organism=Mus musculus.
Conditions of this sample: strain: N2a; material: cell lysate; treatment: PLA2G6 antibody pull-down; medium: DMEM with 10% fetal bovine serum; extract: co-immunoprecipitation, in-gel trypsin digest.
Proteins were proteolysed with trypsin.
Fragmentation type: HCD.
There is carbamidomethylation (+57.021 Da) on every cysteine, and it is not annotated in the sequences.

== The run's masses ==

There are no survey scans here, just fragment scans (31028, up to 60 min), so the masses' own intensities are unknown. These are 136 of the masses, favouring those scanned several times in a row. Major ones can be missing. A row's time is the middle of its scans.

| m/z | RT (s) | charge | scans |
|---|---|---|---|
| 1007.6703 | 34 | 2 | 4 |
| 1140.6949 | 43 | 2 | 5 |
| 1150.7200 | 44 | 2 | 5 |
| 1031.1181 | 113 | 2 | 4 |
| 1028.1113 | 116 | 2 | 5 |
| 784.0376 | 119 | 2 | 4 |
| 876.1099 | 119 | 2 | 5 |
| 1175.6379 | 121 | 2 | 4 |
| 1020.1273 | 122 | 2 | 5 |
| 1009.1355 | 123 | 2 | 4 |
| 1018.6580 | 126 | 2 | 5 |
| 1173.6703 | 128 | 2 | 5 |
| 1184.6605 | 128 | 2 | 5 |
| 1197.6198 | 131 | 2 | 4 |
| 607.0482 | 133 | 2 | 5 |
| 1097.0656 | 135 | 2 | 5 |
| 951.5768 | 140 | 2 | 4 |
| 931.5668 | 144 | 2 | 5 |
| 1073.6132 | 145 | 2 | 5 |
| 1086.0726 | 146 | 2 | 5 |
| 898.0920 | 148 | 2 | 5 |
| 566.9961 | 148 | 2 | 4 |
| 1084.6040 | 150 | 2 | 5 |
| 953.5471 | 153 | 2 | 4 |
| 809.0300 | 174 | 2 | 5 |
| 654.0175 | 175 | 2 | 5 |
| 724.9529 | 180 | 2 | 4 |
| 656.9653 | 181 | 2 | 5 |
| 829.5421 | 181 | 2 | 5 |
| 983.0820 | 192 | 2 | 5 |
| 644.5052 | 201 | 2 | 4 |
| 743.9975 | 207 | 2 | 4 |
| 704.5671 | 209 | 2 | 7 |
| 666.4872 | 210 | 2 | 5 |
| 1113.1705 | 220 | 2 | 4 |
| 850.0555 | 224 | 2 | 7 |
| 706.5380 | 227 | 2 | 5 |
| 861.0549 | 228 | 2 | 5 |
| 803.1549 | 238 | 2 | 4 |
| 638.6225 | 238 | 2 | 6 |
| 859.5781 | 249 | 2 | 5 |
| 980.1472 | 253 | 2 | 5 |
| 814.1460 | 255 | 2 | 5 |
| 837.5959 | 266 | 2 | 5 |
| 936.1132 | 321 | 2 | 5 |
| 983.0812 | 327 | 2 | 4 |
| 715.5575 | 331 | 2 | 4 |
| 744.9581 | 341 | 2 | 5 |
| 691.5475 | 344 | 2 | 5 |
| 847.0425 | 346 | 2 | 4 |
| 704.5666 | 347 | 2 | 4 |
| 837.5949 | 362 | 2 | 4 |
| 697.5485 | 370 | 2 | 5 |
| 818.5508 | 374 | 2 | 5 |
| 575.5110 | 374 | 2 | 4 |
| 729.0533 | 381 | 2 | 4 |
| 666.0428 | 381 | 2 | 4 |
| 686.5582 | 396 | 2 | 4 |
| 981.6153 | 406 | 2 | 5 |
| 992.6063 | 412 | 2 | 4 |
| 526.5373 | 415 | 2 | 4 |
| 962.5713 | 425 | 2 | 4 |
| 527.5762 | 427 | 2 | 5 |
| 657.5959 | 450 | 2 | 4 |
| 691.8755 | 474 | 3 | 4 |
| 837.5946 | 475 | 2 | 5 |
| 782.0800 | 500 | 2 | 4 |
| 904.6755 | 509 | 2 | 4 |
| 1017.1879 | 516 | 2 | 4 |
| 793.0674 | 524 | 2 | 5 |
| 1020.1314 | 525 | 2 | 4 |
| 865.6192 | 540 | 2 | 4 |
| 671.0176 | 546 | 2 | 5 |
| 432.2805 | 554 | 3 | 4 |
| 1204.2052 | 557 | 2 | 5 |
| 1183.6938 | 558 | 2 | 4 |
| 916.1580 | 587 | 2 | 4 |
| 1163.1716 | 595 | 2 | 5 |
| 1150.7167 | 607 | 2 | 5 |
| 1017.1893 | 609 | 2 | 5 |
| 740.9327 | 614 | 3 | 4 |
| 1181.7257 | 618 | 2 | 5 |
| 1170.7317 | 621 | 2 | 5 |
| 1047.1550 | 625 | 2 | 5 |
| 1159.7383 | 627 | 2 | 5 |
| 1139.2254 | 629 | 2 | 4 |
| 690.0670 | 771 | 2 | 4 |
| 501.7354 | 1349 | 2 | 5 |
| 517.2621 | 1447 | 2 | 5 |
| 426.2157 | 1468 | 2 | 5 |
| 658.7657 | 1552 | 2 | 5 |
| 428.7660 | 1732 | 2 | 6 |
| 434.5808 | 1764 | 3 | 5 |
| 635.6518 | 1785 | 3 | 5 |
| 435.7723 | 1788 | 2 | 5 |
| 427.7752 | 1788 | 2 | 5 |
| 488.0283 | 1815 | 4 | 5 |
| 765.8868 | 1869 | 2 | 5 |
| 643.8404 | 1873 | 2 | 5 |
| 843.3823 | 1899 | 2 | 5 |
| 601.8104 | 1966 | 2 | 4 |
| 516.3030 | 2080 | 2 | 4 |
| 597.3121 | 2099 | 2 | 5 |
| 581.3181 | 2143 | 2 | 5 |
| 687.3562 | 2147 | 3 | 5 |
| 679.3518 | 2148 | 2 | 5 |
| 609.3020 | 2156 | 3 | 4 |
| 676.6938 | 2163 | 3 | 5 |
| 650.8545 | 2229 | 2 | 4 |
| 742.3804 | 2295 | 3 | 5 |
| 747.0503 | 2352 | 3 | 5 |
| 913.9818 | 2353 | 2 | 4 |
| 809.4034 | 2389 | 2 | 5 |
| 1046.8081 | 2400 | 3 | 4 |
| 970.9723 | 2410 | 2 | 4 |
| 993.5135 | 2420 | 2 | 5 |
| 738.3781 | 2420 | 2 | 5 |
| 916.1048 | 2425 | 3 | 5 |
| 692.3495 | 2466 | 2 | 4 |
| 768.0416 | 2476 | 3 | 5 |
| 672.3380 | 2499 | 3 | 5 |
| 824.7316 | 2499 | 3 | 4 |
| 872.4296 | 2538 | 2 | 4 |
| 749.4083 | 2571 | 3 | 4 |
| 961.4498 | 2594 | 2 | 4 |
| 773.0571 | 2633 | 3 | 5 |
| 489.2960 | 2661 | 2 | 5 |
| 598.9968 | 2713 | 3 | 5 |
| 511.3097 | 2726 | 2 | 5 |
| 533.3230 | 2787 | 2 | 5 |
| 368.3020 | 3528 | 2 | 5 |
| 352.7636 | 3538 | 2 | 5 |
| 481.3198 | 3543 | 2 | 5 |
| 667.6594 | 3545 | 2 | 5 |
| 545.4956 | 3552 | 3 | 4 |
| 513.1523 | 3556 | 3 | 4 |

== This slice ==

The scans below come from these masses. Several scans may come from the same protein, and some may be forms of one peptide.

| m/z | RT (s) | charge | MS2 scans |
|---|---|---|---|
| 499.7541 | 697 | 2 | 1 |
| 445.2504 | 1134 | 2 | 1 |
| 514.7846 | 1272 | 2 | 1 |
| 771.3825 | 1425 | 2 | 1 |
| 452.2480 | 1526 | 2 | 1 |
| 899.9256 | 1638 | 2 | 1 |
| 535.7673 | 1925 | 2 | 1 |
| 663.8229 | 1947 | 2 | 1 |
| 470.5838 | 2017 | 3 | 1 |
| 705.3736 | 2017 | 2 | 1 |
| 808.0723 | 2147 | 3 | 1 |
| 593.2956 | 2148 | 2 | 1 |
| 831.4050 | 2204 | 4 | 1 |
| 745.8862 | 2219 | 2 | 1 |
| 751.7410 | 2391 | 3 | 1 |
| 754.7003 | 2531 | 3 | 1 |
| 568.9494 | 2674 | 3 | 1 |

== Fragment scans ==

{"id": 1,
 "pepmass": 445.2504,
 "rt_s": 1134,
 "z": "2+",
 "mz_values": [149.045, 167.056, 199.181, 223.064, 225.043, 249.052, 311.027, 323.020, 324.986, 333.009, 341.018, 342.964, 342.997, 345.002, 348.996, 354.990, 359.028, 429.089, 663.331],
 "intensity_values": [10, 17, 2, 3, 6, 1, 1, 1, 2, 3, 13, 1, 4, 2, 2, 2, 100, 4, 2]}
Candidate peptides:
1. LLTADQTK [uncertain]
Protein: Serine/threonine-protein kinase LMTK2 (Lmtk2, Q3TYD6), if the peptide is right
Peak annotations: a2+ = 199.181, y6+ = 663.331

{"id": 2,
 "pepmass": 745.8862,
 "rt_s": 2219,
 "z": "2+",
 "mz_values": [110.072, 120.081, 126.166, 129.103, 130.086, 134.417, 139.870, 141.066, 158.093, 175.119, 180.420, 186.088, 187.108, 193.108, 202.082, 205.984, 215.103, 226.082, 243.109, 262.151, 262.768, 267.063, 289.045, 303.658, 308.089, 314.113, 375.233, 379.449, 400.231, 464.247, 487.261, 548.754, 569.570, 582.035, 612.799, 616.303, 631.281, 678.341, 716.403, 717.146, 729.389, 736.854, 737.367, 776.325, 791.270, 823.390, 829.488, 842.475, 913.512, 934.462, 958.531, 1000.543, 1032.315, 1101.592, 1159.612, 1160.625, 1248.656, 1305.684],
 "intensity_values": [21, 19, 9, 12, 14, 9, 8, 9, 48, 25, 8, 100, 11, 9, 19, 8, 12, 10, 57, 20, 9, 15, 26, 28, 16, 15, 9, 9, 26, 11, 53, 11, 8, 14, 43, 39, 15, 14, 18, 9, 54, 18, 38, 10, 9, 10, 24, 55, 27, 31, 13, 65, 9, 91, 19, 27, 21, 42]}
Candidate peptides:
1. NAGFTSALLESPQR [secure]
Protein: Serine/threonine-protein kinase LMTK2 (Lmtk2, Q3TYD6)
Peak annotations: F immonium = 120.081, a2+ = 158.093, y1+ = 175.119, b2+ = 186.088, b3-NH3+ = 226.082, b3+ = 243.109, y3+ = 400.231, y4+ = 487.261, y5+ = 616.303, b7-H2O+ = 631.281, y6+ = 729.389, precursor-NH3++ = 737.367, y7+ = 842.475, y8+ = 913.512, y9+ = 1000.543, y10+ = 1101.592, y11+ = 1248.656, y12+ = 1305.684
Looks chimeric with: SGGMSNELNNIISR, charge 2, m/z 746.36; its peaks: b3+ = 202.082, y2+ = 262.151, y3+ = 375.233, y6+ = 716.403, b8+ = 776.325, y7+ = 829.488, y8+ = 958.531, y10+ = 1159.612

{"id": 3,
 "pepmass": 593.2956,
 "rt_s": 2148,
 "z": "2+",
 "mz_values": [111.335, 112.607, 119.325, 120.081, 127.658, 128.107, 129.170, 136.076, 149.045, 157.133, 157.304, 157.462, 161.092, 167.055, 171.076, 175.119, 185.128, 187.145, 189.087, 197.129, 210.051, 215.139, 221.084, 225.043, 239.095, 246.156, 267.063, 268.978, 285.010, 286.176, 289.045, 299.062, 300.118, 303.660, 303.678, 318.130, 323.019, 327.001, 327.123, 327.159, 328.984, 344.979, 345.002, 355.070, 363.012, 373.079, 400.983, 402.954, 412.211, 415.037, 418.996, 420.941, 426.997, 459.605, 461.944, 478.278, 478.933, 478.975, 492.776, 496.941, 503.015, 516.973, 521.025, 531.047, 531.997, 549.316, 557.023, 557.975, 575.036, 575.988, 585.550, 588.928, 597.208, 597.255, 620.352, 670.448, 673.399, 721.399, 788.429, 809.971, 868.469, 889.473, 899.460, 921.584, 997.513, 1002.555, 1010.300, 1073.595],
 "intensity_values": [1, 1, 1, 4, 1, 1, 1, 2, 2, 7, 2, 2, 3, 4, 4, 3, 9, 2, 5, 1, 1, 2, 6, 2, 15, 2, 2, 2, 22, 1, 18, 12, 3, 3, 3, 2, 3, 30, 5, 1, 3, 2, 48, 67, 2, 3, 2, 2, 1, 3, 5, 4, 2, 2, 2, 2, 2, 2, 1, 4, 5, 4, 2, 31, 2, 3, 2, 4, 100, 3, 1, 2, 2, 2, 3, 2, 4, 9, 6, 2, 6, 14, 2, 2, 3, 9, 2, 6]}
Candidate peptides:
1. TSEFTAAFVGR [probable]
Protein: Importin-9 (Ipo9, Q91YE6)
Peak annotations: F immonium = 120.081, a2+ = 161.092, b2-H2O+ = 171.076, y1+ = 175.119, b2+ = 189.087, b3-H2O+ = 300.118, b3+ = 318.130, y4+ = 478.278, y5+ = 549.316, y6+ = 620.352, y7+ = 721.399, y8+ = 868.469, y9+ = 997.513
Looks chimeric with: IALTDNSLIAR, charge 2, m/z 593.84; its peaks: b2+ = 185.128, y2+ = 246.156, y6+ = 673.399, y7+ = 788.429, y8+ = 889.473, y9+ = 1002.555, y10+ = 1073.595

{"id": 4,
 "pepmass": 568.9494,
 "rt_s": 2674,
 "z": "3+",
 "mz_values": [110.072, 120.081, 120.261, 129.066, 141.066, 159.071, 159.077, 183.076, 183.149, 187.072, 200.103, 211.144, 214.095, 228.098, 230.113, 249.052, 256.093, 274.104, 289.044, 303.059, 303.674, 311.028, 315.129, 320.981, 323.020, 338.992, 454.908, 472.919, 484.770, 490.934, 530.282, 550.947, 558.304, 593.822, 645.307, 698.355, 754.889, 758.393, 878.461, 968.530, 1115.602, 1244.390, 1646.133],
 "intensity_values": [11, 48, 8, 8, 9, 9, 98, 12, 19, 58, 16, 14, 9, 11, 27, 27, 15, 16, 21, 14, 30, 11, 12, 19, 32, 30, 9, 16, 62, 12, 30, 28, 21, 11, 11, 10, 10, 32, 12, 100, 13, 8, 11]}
Candidate peptides:
1. DASSSAAFPILDHFAR [secure]
Protein: Serine/threonine-protein kinase LMTK2 (Lmtk2, Q3TYD6)
Peak annotations: H immonium = 110.072, F immonium = 120.081, a2+ = 159.077, internal-PI-CO = 183.149, b2+ = 187.072, internal-PI = 211.144, internal-SAA = 230.113, b3-H2O+ = 256.093, b3+ = 274.104, y8++ = 484.770, y4+ = 530.282, y9++ = 558.304, y10++ = 593.822, y5+ = 645.307, y6+ = 758.393, y8+ = 968.530, y9+ = 1115.602

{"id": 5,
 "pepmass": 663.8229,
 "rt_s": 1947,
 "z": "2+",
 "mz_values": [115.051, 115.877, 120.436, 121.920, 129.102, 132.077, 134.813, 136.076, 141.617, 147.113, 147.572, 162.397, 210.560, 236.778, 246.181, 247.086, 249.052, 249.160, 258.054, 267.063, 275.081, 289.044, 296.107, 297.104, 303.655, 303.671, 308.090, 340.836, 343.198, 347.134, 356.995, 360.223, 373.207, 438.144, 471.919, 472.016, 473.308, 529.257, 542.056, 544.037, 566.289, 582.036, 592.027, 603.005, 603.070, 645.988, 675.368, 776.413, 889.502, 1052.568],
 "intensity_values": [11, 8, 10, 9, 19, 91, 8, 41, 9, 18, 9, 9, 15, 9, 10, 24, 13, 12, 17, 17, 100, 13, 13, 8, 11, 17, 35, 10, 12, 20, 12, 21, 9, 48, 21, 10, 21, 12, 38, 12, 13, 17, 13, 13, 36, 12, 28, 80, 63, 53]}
Candidate peptides:
1. NCYLTSDLNVK [secure]
Protein: Serine/threonine-protein kinase LMTK2 (Lmtk2, Q3TYD6)
Peak annotations: y1-H2O+ = 129.102, Y immonium = 136.076, y1+ = 147.113, y2+ = 246.181, a2+ = 247.086, b2-NH3+ = 258.054, b2+ = 275.081, y3-NH3+ = 343.198, y3+ = 360.223, b3+ = 438.144, y4+ = 473.308, y6+ = 675.368, y7+ = 776.413, y8+ = 889.502, y9+ = 1052.568

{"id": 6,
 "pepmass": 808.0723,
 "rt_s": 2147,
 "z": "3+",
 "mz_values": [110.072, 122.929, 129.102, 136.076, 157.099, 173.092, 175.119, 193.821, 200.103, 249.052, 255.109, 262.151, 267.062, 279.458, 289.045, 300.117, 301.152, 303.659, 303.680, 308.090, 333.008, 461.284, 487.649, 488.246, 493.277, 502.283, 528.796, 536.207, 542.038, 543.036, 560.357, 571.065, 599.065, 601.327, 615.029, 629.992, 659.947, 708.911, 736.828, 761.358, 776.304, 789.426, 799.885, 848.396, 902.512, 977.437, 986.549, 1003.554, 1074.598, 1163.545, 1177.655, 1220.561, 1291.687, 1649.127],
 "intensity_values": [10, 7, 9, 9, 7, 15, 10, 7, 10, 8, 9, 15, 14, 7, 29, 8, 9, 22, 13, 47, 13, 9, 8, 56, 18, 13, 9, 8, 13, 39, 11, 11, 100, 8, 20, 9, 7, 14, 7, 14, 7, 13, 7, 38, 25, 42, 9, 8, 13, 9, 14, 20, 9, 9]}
Candidate peptides:
1. HPILVNDITAQGSVESCLPESR [secure]
Protein: Serine/threonine-protein kinase LMTK2 (Lmtk2, Q3TYD6)
Peak annotations: H immonium = 110.072, internal-TA = 173.092, y1+ = 175.119, internal-AQ = 200.103, y2+ = 262.151, internal-TAQ = 301.152, b4+ = 461.284, y4+ = 488.246, b9-H2O++ = 493.277, b9++ = 502.283, b10-H2O++ = 528.796, b5+ = 560.357, y5+ = 601.327, y6+ = 761.358, b7+ = 789.426, y7+ = 848.396, b8+ = 902.512, y8+ = 977.437, b9+ = 1003.554, b10+ = 1074.598, y10+ = 1163.545, y11+ = 1220.561

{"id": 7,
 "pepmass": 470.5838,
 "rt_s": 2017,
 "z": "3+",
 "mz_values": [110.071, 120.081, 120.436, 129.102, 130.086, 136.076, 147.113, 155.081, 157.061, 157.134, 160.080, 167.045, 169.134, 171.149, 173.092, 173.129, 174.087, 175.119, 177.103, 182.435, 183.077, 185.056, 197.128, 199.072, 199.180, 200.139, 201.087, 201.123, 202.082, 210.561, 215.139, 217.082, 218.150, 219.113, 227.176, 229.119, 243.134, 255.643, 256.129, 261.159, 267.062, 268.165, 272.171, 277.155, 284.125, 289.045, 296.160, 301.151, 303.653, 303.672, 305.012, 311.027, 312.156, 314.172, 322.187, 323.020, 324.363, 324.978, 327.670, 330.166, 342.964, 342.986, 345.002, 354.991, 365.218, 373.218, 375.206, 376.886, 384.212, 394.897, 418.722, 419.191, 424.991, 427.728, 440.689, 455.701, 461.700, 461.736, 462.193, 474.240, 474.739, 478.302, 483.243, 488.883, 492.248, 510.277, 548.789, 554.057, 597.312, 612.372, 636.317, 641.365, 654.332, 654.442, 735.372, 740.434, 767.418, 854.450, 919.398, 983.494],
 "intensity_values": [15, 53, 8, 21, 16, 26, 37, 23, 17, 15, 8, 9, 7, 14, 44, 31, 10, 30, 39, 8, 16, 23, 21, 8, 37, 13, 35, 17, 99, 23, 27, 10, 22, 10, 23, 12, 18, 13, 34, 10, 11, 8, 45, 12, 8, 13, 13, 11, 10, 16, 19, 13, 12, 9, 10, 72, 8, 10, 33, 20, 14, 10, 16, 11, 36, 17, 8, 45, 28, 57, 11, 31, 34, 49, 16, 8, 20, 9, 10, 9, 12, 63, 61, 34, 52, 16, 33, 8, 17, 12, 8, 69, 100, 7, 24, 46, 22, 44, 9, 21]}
Candidate peptides:
1. EALLESLGSHTPR [secure]
Protein: Serine/threonine-protein kinase LMTK2 (Lmtk2, Q3TYD6)
Peak annotations: H immonium = 110.071, a2+ = 173.092, y1+ = 175.119, b2-H2O+ = 183.077, b2+ = 201.087, y4++ = 255.643, y2+ = 272.171, b3-H2O+ = 296.160, internal-LES-H2O = 312.156, b3+ = 314.172, y6++ = 327.670, internal-LES = 330.166, y3+ = 373.218, y7-H2O++ = 375.206, y7++ = 384.212, y8-H2O++ = 418.722, y8++ = 427.728, y9-H2O++ = 483.243, y9++ = 492.248, y4+ = 510.277, y10++ = 548.789, y5+ = 597.312, y6-H2O+ = 636.317, y6+ = 654.332, y7+ = 767.418, y8+ = 854.450, y9+ = 983.494

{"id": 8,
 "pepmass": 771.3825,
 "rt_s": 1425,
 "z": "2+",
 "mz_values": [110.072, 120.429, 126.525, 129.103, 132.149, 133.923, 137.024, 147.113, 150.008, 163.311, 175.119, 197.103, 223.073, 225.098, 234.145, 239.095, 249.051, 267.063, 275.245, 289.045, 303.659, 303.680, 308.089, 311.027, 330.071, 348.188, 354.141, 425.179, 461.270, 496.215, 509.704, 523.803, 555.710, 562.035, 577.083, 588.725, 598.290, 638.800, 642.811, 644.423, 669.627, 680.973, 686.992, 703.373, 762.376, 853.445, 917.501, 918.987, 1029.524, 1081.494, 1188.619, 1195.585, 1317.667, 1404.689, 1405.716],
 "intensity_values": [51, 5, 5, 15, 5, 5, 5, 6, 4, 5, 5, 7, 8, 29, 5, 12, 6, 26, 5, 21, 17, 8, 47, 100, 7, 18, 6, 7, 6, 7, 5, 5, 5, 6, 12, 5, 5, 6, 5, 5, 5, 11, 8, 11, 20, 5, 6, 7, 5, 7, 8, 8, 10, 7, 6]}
Candidate peptides:
1. HSEAAETLNQLNSK [secure]
Protein: Serine/threonine-protein kinase LMTK2 (Lmtk2, Q3TYD6)
Peak annotations: H immonium = 110.072, y1-H2O+ = 129.103, y1+ = 147.113, a2+ = 197.103, b2+ = 225.098, y2+ = 234.145, y3+ = 348.188, b3+ = 354.141, b4+ = 425.179, y4+ = 461.270, b5+ = 496.215, y6+ = 703.373, precursor-H2O++ = 762.376, y8+ = 917.501, y9-NH3+ = 1029.524, b10+ = 1081.494, y11+ = 1188.619, y12+ = 1317.667, y13+ = 1404.689

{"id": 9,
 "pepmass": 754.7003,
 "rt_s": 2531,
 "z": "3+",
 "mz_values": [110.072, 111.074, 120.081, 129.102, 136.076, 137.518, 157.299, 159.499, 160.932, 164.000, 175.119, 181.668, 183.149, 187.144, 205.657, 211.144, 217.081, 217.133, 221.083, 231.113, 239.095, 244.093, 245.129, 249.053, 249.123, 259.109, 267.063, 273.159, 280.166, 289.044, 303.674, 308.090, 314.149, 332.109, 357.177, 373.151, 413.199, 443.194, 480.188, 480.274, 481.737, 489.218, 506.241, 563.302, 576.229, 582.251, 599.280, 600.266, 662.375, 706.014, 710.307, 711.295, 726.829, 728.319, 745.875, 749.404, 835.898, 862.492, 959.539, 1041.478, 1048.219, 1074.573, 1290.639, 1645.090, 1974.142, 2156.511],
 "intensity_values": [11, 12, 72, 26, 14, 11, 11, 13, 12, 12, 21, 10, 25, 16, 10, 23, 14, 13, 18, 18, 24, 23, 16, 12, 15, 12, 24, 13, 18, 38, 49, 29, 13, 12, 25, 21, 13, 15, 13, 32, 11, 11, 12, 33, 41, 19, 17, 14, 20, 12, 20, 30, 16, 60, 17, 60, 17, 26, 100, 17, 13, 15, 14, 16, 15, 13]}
Candidate peptides:
1. QDLQNEPFSEDPLSVSSLEK [secure]
Protein: Serine/threonine-protein kinase LMTK2 (Lmtk2, Q3TYD6)
Peak annotations: F immonium = 120.081, y1-H2O+ = 129.102, internal-PL-CO = 183.149, internal-PL = 211.144, internal-SE = 217.081, internal-PF-CO = 217.133, b2+ = 244.093, internal-PF = 245.129, internal-SED = 332.109, b3+ = 357.177, y9++ = 480.274, y5+ = 563.302, internal-PFSED = 576.229, b5-NH3+ = 582.251, b5+ = 599.280, y6+ = 662.375, b6-H2O+ = 710.307, b6-NH3+ = 711.295, b6+ = 728.319, y7+ = 749.404, y8+ = 862.492, y9+ = 959.539, b9-H2O+ = 1041.478, y10+ = 1074.573, y12+ = 1290.639

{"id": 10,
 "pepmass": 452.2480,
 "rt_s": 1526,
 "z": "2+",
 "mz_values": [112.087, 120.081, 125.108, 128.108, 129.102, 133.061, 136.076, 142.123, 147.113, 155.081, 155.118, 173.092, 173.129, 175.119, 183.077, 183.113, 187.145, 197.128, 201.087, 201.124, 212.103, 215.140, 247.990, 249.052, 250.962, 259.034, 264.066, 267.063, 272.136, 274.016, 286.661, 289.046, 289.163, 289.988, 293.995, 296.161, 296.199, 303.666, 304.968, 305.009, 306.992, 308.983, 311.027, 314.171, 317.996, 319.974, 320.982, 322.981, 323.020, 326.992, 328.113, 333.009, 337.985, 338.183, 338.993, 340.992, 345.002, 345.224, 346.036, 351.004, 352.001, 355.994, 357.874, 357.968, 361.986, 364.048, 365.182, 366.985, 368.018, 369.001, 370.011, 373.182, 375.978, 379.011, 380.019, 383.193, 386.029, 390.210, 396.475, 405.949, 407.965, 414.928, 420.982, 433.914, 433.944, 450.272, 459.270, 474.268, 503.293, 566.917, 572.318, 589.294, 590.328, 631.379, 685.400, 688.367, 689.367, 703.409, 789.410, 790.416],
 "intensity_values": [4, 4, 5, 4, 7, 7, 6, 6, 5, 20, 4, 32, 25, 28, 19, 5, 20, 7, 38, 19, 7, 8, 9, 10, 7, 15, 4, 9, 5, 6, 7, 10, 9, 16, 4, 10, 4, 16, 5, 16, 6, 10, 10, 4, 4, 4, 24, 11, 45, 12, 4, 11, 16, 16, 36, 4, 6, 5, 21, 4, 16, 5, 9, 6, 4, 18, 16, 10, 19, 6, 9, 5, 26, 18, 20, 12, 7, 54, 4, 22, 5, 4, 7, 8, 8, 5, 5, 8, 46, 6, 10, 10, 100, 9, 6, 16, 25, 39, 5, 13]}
Candidate peptides:
1. EALSLTNR [secure]
Protein: Serine/threonine-protein kinase LMTK2 (Lmtk2, Q3TYD6)
Peak annotations: R-NH3 immonium = 112.087, a2+ = 173.092, y1+ = 175.119, b2-H2O+ = 183.077, b2+ = 201.087, y2-NH3+ = 272.136, y5-H2O++ = 286.661, y2+ = 289.163, b3-H2O+ = 296.161, b3+ = 314.171, y3-NH3+ = 373.182, b4-H2O+ = 383.193, y3+ = 390.210, y4+ = 503.293, y5-H2O+ = 572.318, y5+ = 590.328, y6-H2O+ = 685.400, y6+ = 703.409

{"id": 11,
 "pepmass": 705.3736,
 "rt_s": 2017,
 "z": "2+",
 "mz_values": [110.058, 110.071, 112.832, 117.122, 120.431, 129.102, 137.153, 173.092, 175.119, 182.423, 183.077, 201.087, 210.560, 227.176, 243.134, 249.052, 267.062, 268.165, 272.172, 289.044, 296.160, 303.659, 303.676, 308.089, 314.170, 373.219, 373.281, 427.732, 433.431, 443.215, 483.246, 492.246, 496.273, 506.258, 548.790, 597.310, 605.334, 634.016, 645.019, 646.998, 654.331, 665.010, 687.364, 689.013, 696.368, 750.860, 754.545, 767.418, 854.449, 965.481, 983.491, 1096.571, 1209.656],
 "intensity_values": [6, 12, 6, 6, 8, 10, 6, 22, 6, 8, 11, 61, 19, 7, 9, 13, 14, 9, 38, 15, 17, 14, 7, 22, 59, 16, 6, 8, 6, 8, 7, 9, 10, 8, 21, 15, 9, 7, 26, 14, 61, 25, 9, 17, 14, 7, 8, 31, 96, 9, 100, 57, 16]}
Same neutral mass as scan 7, at another charge and at about the same time. Recurring here: that scan's y5+, y6+, y7+, y8+, y8++, y9+, y9++ and y10++.
Candidate peptides:
1. EALLESLGSHTPR [secure]
Protein: Serine/threonine-protein kinase LMTK2 (Lmtk2, Q3TYD6)
Peak annotations: H immonium = 110.071, a2+ = 173.092, y1+ = 175.119, b2-H2O+ = 183.077, b2+ = 201.087, internal-LL = 227.176, internal-LE = 243.134, y2+ = 272.172, b3-H2O+ = 296.160, b3+ = 314.170, y3+ = 373.219, y8++ = 427.732, y9-H2O++ = 483.246, y9++ = 492.246, y10++ = 548.790, y5+ = 597.310, y11++ = 605.334, y6+ = 654.331, precursor-H2O++ = 696.368, y7+ = 767.418, y8+ = 854.449, y9-H2O+ = 965.481, y9+ = 983.491, y10+ = 1096.571, y11+ = 1209.656

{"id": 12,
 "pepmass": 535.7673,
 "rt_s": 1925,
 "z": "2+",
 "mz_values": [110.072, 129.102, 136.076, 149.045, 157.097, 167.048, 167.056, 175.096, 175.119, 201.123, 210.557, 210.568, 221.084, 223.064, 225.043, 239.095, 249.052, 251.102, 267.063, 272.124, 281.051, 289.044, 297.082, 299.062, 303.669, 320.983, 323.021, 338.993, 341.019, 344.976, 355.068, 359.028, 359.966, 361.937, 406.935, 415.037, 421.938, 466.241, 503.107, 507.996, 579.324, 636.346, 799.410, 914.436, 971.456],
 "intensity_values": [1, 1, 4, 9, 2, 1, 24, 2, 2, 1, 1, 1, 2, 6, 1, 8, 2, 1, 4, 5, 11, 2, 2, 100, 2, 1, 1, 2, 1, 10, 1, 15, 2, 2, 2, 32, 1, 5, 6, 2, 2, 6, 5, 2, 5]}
Candidate peptides:
1. VGDYGIGFSR [probable]
Protein: Serine/threonine-protein kinase LMTK2 (Lmtk2, Q3TYD6)
Peak annotations: a2+ = 129.102, Y immonium = 136.076, b2+ = 157.097, y1+ = 175.119, b3+ = 272.124, y4+ = 466.241, y5+ = 579.324, y6+ = 636.346, y7+ = 799.410, y8+ = 914.436, y9+ = 971.456

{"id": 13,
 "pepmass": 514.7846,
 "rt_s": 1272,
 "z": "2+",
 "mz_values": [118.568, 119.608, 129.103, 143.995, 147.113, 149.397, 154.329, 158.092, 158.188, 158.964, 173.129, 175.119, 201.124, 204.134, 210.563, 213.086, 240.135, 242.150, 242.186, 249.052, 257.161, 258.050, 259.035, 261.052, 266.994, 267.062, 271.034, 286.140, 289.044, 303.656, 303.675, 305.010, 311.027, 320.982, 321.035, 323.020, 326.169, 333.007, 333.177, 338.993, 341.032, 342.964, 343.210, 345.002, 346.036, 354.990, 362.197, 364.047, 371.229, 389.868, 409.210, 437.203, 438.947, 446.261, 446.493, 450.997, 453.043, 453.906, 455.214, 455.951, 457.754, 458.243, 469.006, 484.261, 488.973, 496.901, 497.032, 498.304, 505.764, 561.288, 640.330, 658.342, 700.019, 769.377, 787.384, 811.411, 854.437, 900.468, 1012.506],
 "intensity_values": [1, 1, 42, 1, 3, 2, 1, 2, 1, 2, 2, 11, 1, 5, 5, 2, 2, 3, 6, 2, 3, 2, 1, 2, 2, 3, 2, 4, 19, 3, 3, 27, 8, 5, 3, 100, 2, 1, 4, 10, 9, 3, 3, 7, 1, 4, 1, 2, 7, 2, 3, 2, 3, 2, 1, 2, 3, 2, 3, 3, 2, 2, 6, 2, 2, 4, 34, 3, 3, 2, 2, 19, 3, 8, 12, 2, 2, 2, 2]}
Candidate peptides:
1. LKEPDIEGK [probable]
Protein: Serine/threonine-protein kinase LMTK2 (Lmtk2, Q3TYD6)
Peak annotations: y1-H2O+ = 129.103, y1+ = 147.113, y2+ = 204.134, b2+ = 242.186, y3+ = 333.177, b3+ = 371.229, y4+ = 446.261, y8++ = 458.243, y5+ = 561.288, y6-H2O+ = 640.330, y6+ = 658.342, y7-H2O+ = 769.377, y7+ = 787.384

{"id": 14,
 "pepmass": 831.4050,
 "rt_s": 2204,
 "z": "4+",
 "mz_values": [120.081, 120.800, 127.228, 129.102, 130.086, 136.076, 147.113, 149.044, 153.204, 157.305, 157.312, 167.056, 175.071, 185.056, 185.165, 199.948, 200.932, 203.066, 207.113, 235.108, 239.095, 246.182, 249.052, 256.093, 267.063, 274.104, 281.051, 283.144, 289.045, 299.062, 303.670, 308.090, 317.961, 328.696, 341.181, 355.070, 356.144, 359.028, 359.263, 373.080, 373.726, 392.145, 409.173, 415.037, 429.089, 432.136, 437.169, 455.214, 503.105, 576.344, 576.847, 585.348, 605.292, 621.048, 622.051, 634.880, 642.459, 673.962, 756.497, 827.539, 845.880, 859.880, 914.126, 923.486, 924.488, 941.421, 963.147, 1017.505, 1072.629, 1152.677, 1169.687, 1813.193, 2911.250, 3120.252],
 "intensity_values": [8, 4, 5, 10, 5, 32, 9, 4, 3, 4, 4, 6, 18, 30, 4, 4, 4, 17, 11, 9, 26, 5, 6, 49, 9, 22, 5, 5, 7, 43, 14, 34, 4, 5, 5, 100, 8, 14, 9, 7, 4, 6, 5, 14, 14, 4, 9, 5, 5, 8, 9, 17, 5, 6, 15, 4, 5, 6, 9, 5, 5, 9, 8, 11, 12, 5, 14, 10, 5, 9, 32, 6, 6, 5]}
Candidate peptides:
1. DSAYFSDNDSEPDKKPEEVPGTSANALVLVK [probable]
Protein: Serine/threonine-protein kinase LMTK2 (Lmtk2, Q3TYD6)
Peak annotations: F immonium = 120.081, y1-H2O+ = 129.102, y1-NH3+ = 130.086, Y immonium = 136.076, y1+ = 147.113, a2+ = 175.071, b2-H2O+ = 185.056, b2+ = 203.066, y2+ = 246.182, b3-H2O+ = 256.093, b3+ = 274.104, internal-PDK = 341.181, internal-PEE = 356.144, y3+ = 359.263, a4+ = 409.173, internal-SDND = 432.136, b4+ = 437.169, internal-PEEV = 455.214, y12-H2O++ = 576.344, y12-H2O++ isotope = 576.847, y12++ = 585.348, y13++ = 634.880, y6+ = 642.459, y7+ = 756.497, y8+ = 827.539, y11+ = 1072.629, y12-NH3+ = 1152.677, y12+ = 1169.687

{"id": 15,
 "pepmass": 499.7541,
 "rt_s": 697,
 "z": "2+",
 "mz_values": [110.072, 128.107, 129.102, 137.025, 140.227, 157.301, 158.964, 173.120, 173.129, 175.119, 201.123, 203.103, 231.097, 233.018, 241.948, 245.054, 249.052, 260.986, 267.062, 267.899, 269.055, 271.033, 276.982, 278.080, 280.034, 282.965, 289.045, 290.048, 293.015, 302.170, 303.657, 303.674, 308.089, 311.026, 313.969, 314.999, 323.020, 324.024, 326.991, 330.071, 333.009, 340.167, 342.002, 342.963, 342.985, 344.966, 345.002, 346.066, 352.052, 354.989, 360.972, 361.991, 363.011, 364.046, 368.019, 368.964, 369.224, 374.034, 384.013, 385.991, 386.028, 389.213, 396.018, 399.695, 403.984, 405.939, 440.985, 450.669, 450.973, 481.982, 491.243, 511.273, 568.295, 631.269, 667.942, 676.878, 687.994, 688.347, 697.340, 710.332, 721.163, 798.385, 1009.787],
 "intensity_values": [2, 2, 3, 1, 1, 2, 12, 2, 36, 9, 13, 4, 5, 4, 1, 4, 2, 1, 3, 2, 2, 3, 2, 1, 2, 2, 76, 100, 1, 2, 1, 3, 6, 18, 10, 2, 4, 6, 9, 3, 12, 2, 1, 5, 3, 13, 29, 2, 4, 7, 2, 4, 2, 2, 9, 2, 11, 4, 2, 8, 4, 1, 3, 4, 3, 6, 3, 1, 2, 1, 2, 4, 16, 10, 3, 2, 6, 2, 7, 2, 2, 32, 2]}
Candidate peptides:
1. TVTEGGAAHR [secure]
Protein: Neurabin-2 (Ppp1r9b, Q6R891)
Peak annotations: H immonium = 110.072, a2+ = 173.129, y1+ = 175.119, b2+ = 201.123, b3+ = 302.170, y7-H2O++ = 340.167, y8++ = 399.695, precursor-NH3++ = 491.243, y5+ = 511.273, y6+ = 568.295, y7+ = 697.340, y8+ = 798.385

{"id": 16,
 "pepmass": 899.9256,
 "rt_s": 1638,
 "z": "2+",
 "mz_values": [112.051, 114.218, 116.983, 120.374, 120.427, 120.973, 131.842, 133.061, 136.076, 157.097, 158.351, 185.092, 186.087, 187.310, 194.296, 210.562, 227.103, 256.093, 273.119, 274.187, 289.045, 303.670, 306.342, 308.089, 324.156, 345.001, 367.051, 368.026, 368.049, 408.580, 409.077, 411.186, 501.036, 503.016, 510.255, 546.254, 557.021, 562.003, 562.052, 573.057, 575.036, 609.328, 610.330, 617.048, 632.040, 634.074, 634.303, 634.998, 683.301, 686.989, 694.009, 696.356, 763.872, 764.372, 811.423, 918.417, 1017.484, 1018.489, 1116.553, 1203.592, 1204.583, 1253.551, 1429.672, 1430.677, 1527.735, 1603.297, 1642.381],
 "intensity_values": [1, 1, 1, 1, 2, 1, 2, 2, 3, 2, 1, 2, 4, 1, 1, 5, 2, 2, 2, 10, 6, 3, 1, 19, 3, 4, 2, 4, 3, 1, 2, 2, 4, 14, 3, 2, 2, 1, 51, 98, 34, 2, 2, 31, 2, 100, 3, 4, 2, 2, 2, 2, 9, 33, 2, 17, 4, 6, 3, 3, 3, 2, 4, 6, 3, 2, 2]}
Candidate peptides:
1. GQSPPESVVPEESSDVR [secure]
Protein: Serine/threonine-protein kinase LMTK2 (Lmtk2, Q3TYD6)
Peak annotations: b2+ = 186.087, b3-NH3+ = 256.093, b3+ = 273.119, y2+ = 274.187, y5-NH3+ = 546.254, b7+ = 683.301, y14++ = 763.872, y8+ = 918.417, y9+ = 1017.484, y10+ = 1116.553, y11+ = 1203.592, y13+ = 1429.672

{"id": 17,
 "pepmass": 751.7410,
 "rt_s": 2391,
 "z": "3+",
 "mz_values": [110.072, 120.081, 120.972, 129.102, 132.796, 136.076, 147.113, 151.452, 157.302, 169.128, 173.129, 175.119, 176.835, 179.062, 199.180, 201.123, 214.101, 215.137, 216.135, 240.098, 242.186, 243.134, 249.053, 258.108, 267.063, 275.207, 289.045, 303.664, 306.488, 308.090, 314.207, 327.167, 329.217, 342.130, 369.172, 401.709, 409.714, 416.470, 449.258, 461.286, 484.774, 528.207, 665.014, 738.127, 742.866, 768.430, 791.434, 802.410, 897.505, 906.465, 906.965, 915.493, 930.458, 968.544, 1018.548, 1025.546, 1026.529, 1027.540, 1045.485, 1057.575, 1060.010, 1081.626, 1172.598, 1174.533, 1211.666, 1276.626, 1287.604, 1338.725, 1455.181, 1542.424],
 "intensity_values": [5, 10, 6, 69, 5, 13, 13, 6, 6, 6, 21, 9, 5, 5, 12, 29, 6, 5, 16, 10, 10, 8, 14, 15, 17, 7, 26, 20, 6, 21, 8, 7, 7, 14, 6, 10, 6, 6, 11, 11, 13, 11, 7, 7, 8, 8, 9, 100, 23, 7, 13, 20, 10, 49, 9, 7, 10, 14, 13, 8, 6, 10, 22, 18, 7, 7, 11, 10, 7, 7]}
Candidate peptides:
1. SLLKPSAAEAIEQLPEDWKK [secure]
Protein: Serine/threonine-protein kinase LMTK2 (Lmtk2, Q3TYD6)
Peak annotations: y1-H2O+ = 129.102, y1+ = 147.113, a2+ = 173.129, b2+ = 201.123, internal-IE-CO = 215.137, internal-EQ-H2O = 240.098, internal-LK = 242.186, internal-IE = 243.134, internal-EQ = 258.108, y2+ = 275.207, b3+ = 314.207, internal-PSAA = 327.167, internal-PED = 342.130, y6++ = 401.709, b9++ = 449.258, y3+ = 461.286, b10++ = 484.774, internal-PEDW = 528.207, y6+ = 802.410, b9+ = 897.505, y16++ = 906.465, y16++ isotope = 906.965, y7+ = 915.493, b10+ = 968.544, y18-NH3++ = 1018.548, y8-H2O+ = 1025.546, y8-NH3+ = 1026.529, b11+ = 1081.626, y9+ = 1172.598, b13+ = 1338.725

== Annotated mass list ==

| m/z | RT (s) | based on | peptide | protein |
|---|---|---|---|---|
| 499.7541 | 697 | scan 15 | TVTEGGAAHR | Ppp1r9b |
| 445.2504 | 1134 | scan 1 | LLTADQTK (uncertain) | Lmtk2, if the peptide is right |
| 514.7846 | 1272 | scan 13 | LKEPDIEGK | Lmtk2 |
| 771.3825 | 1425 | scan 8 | HSEAAETLNQLNSK | Lmtk2 |
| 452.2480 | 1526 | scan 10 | EALSLTNR | Lmtk2 |
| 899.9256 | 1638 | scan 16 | GQSPPESVVPEESSDVR | Lmtk2 |
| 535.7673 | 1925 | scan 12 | VGDYGIGFSR | Lmtk2 |
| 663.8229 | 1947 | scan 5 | NCYLTSDLNVK | Lmtk2 |
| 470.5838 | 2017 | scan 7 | EALLESLGSHTPR | Lmtk2 |
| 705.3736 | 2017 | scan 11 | EALLESLGSHTPR | Lmtk2 |
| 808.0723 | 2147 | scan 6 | HPILVNDITAQGSVESCLPESR | Lmtk2 |
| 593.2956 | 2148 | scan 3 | TSEFTAAFVGR | Ipo9 |
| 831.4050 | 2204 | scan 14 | DSAYFSDNDSEPDKKPEEVPGTSANALVLVK | Lmtk2 |
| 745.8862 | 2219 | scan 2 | NAGFTSALLESPQR | Lmtk2 |
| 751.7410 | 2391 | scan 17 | SLLKPSAAEAIEQLPEDWKK | Lmtk2 |
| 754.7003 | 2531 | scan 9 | QDLQNEPFSEDPLSVSSLEK | Lmtk2 |
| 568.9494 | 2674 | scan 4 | DASSSAAFPILDHFAR | Lmtk2 |

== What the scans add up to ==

- Scans 2, 4, 5, 6, 7, 8, 9, 10, 11, 12, 13, 14, 16 and 17: 13 peptides of Serine/threonine-protein kinase LMTK2 (Lmtk2, Q3TYD6). These scans cover residues 269-289, 436-451, 732-745, 862-925, 976-988, 1071-1118, 1225-1233 and 1301-1320 of its 1471 residues. Scan 1 may belong here too.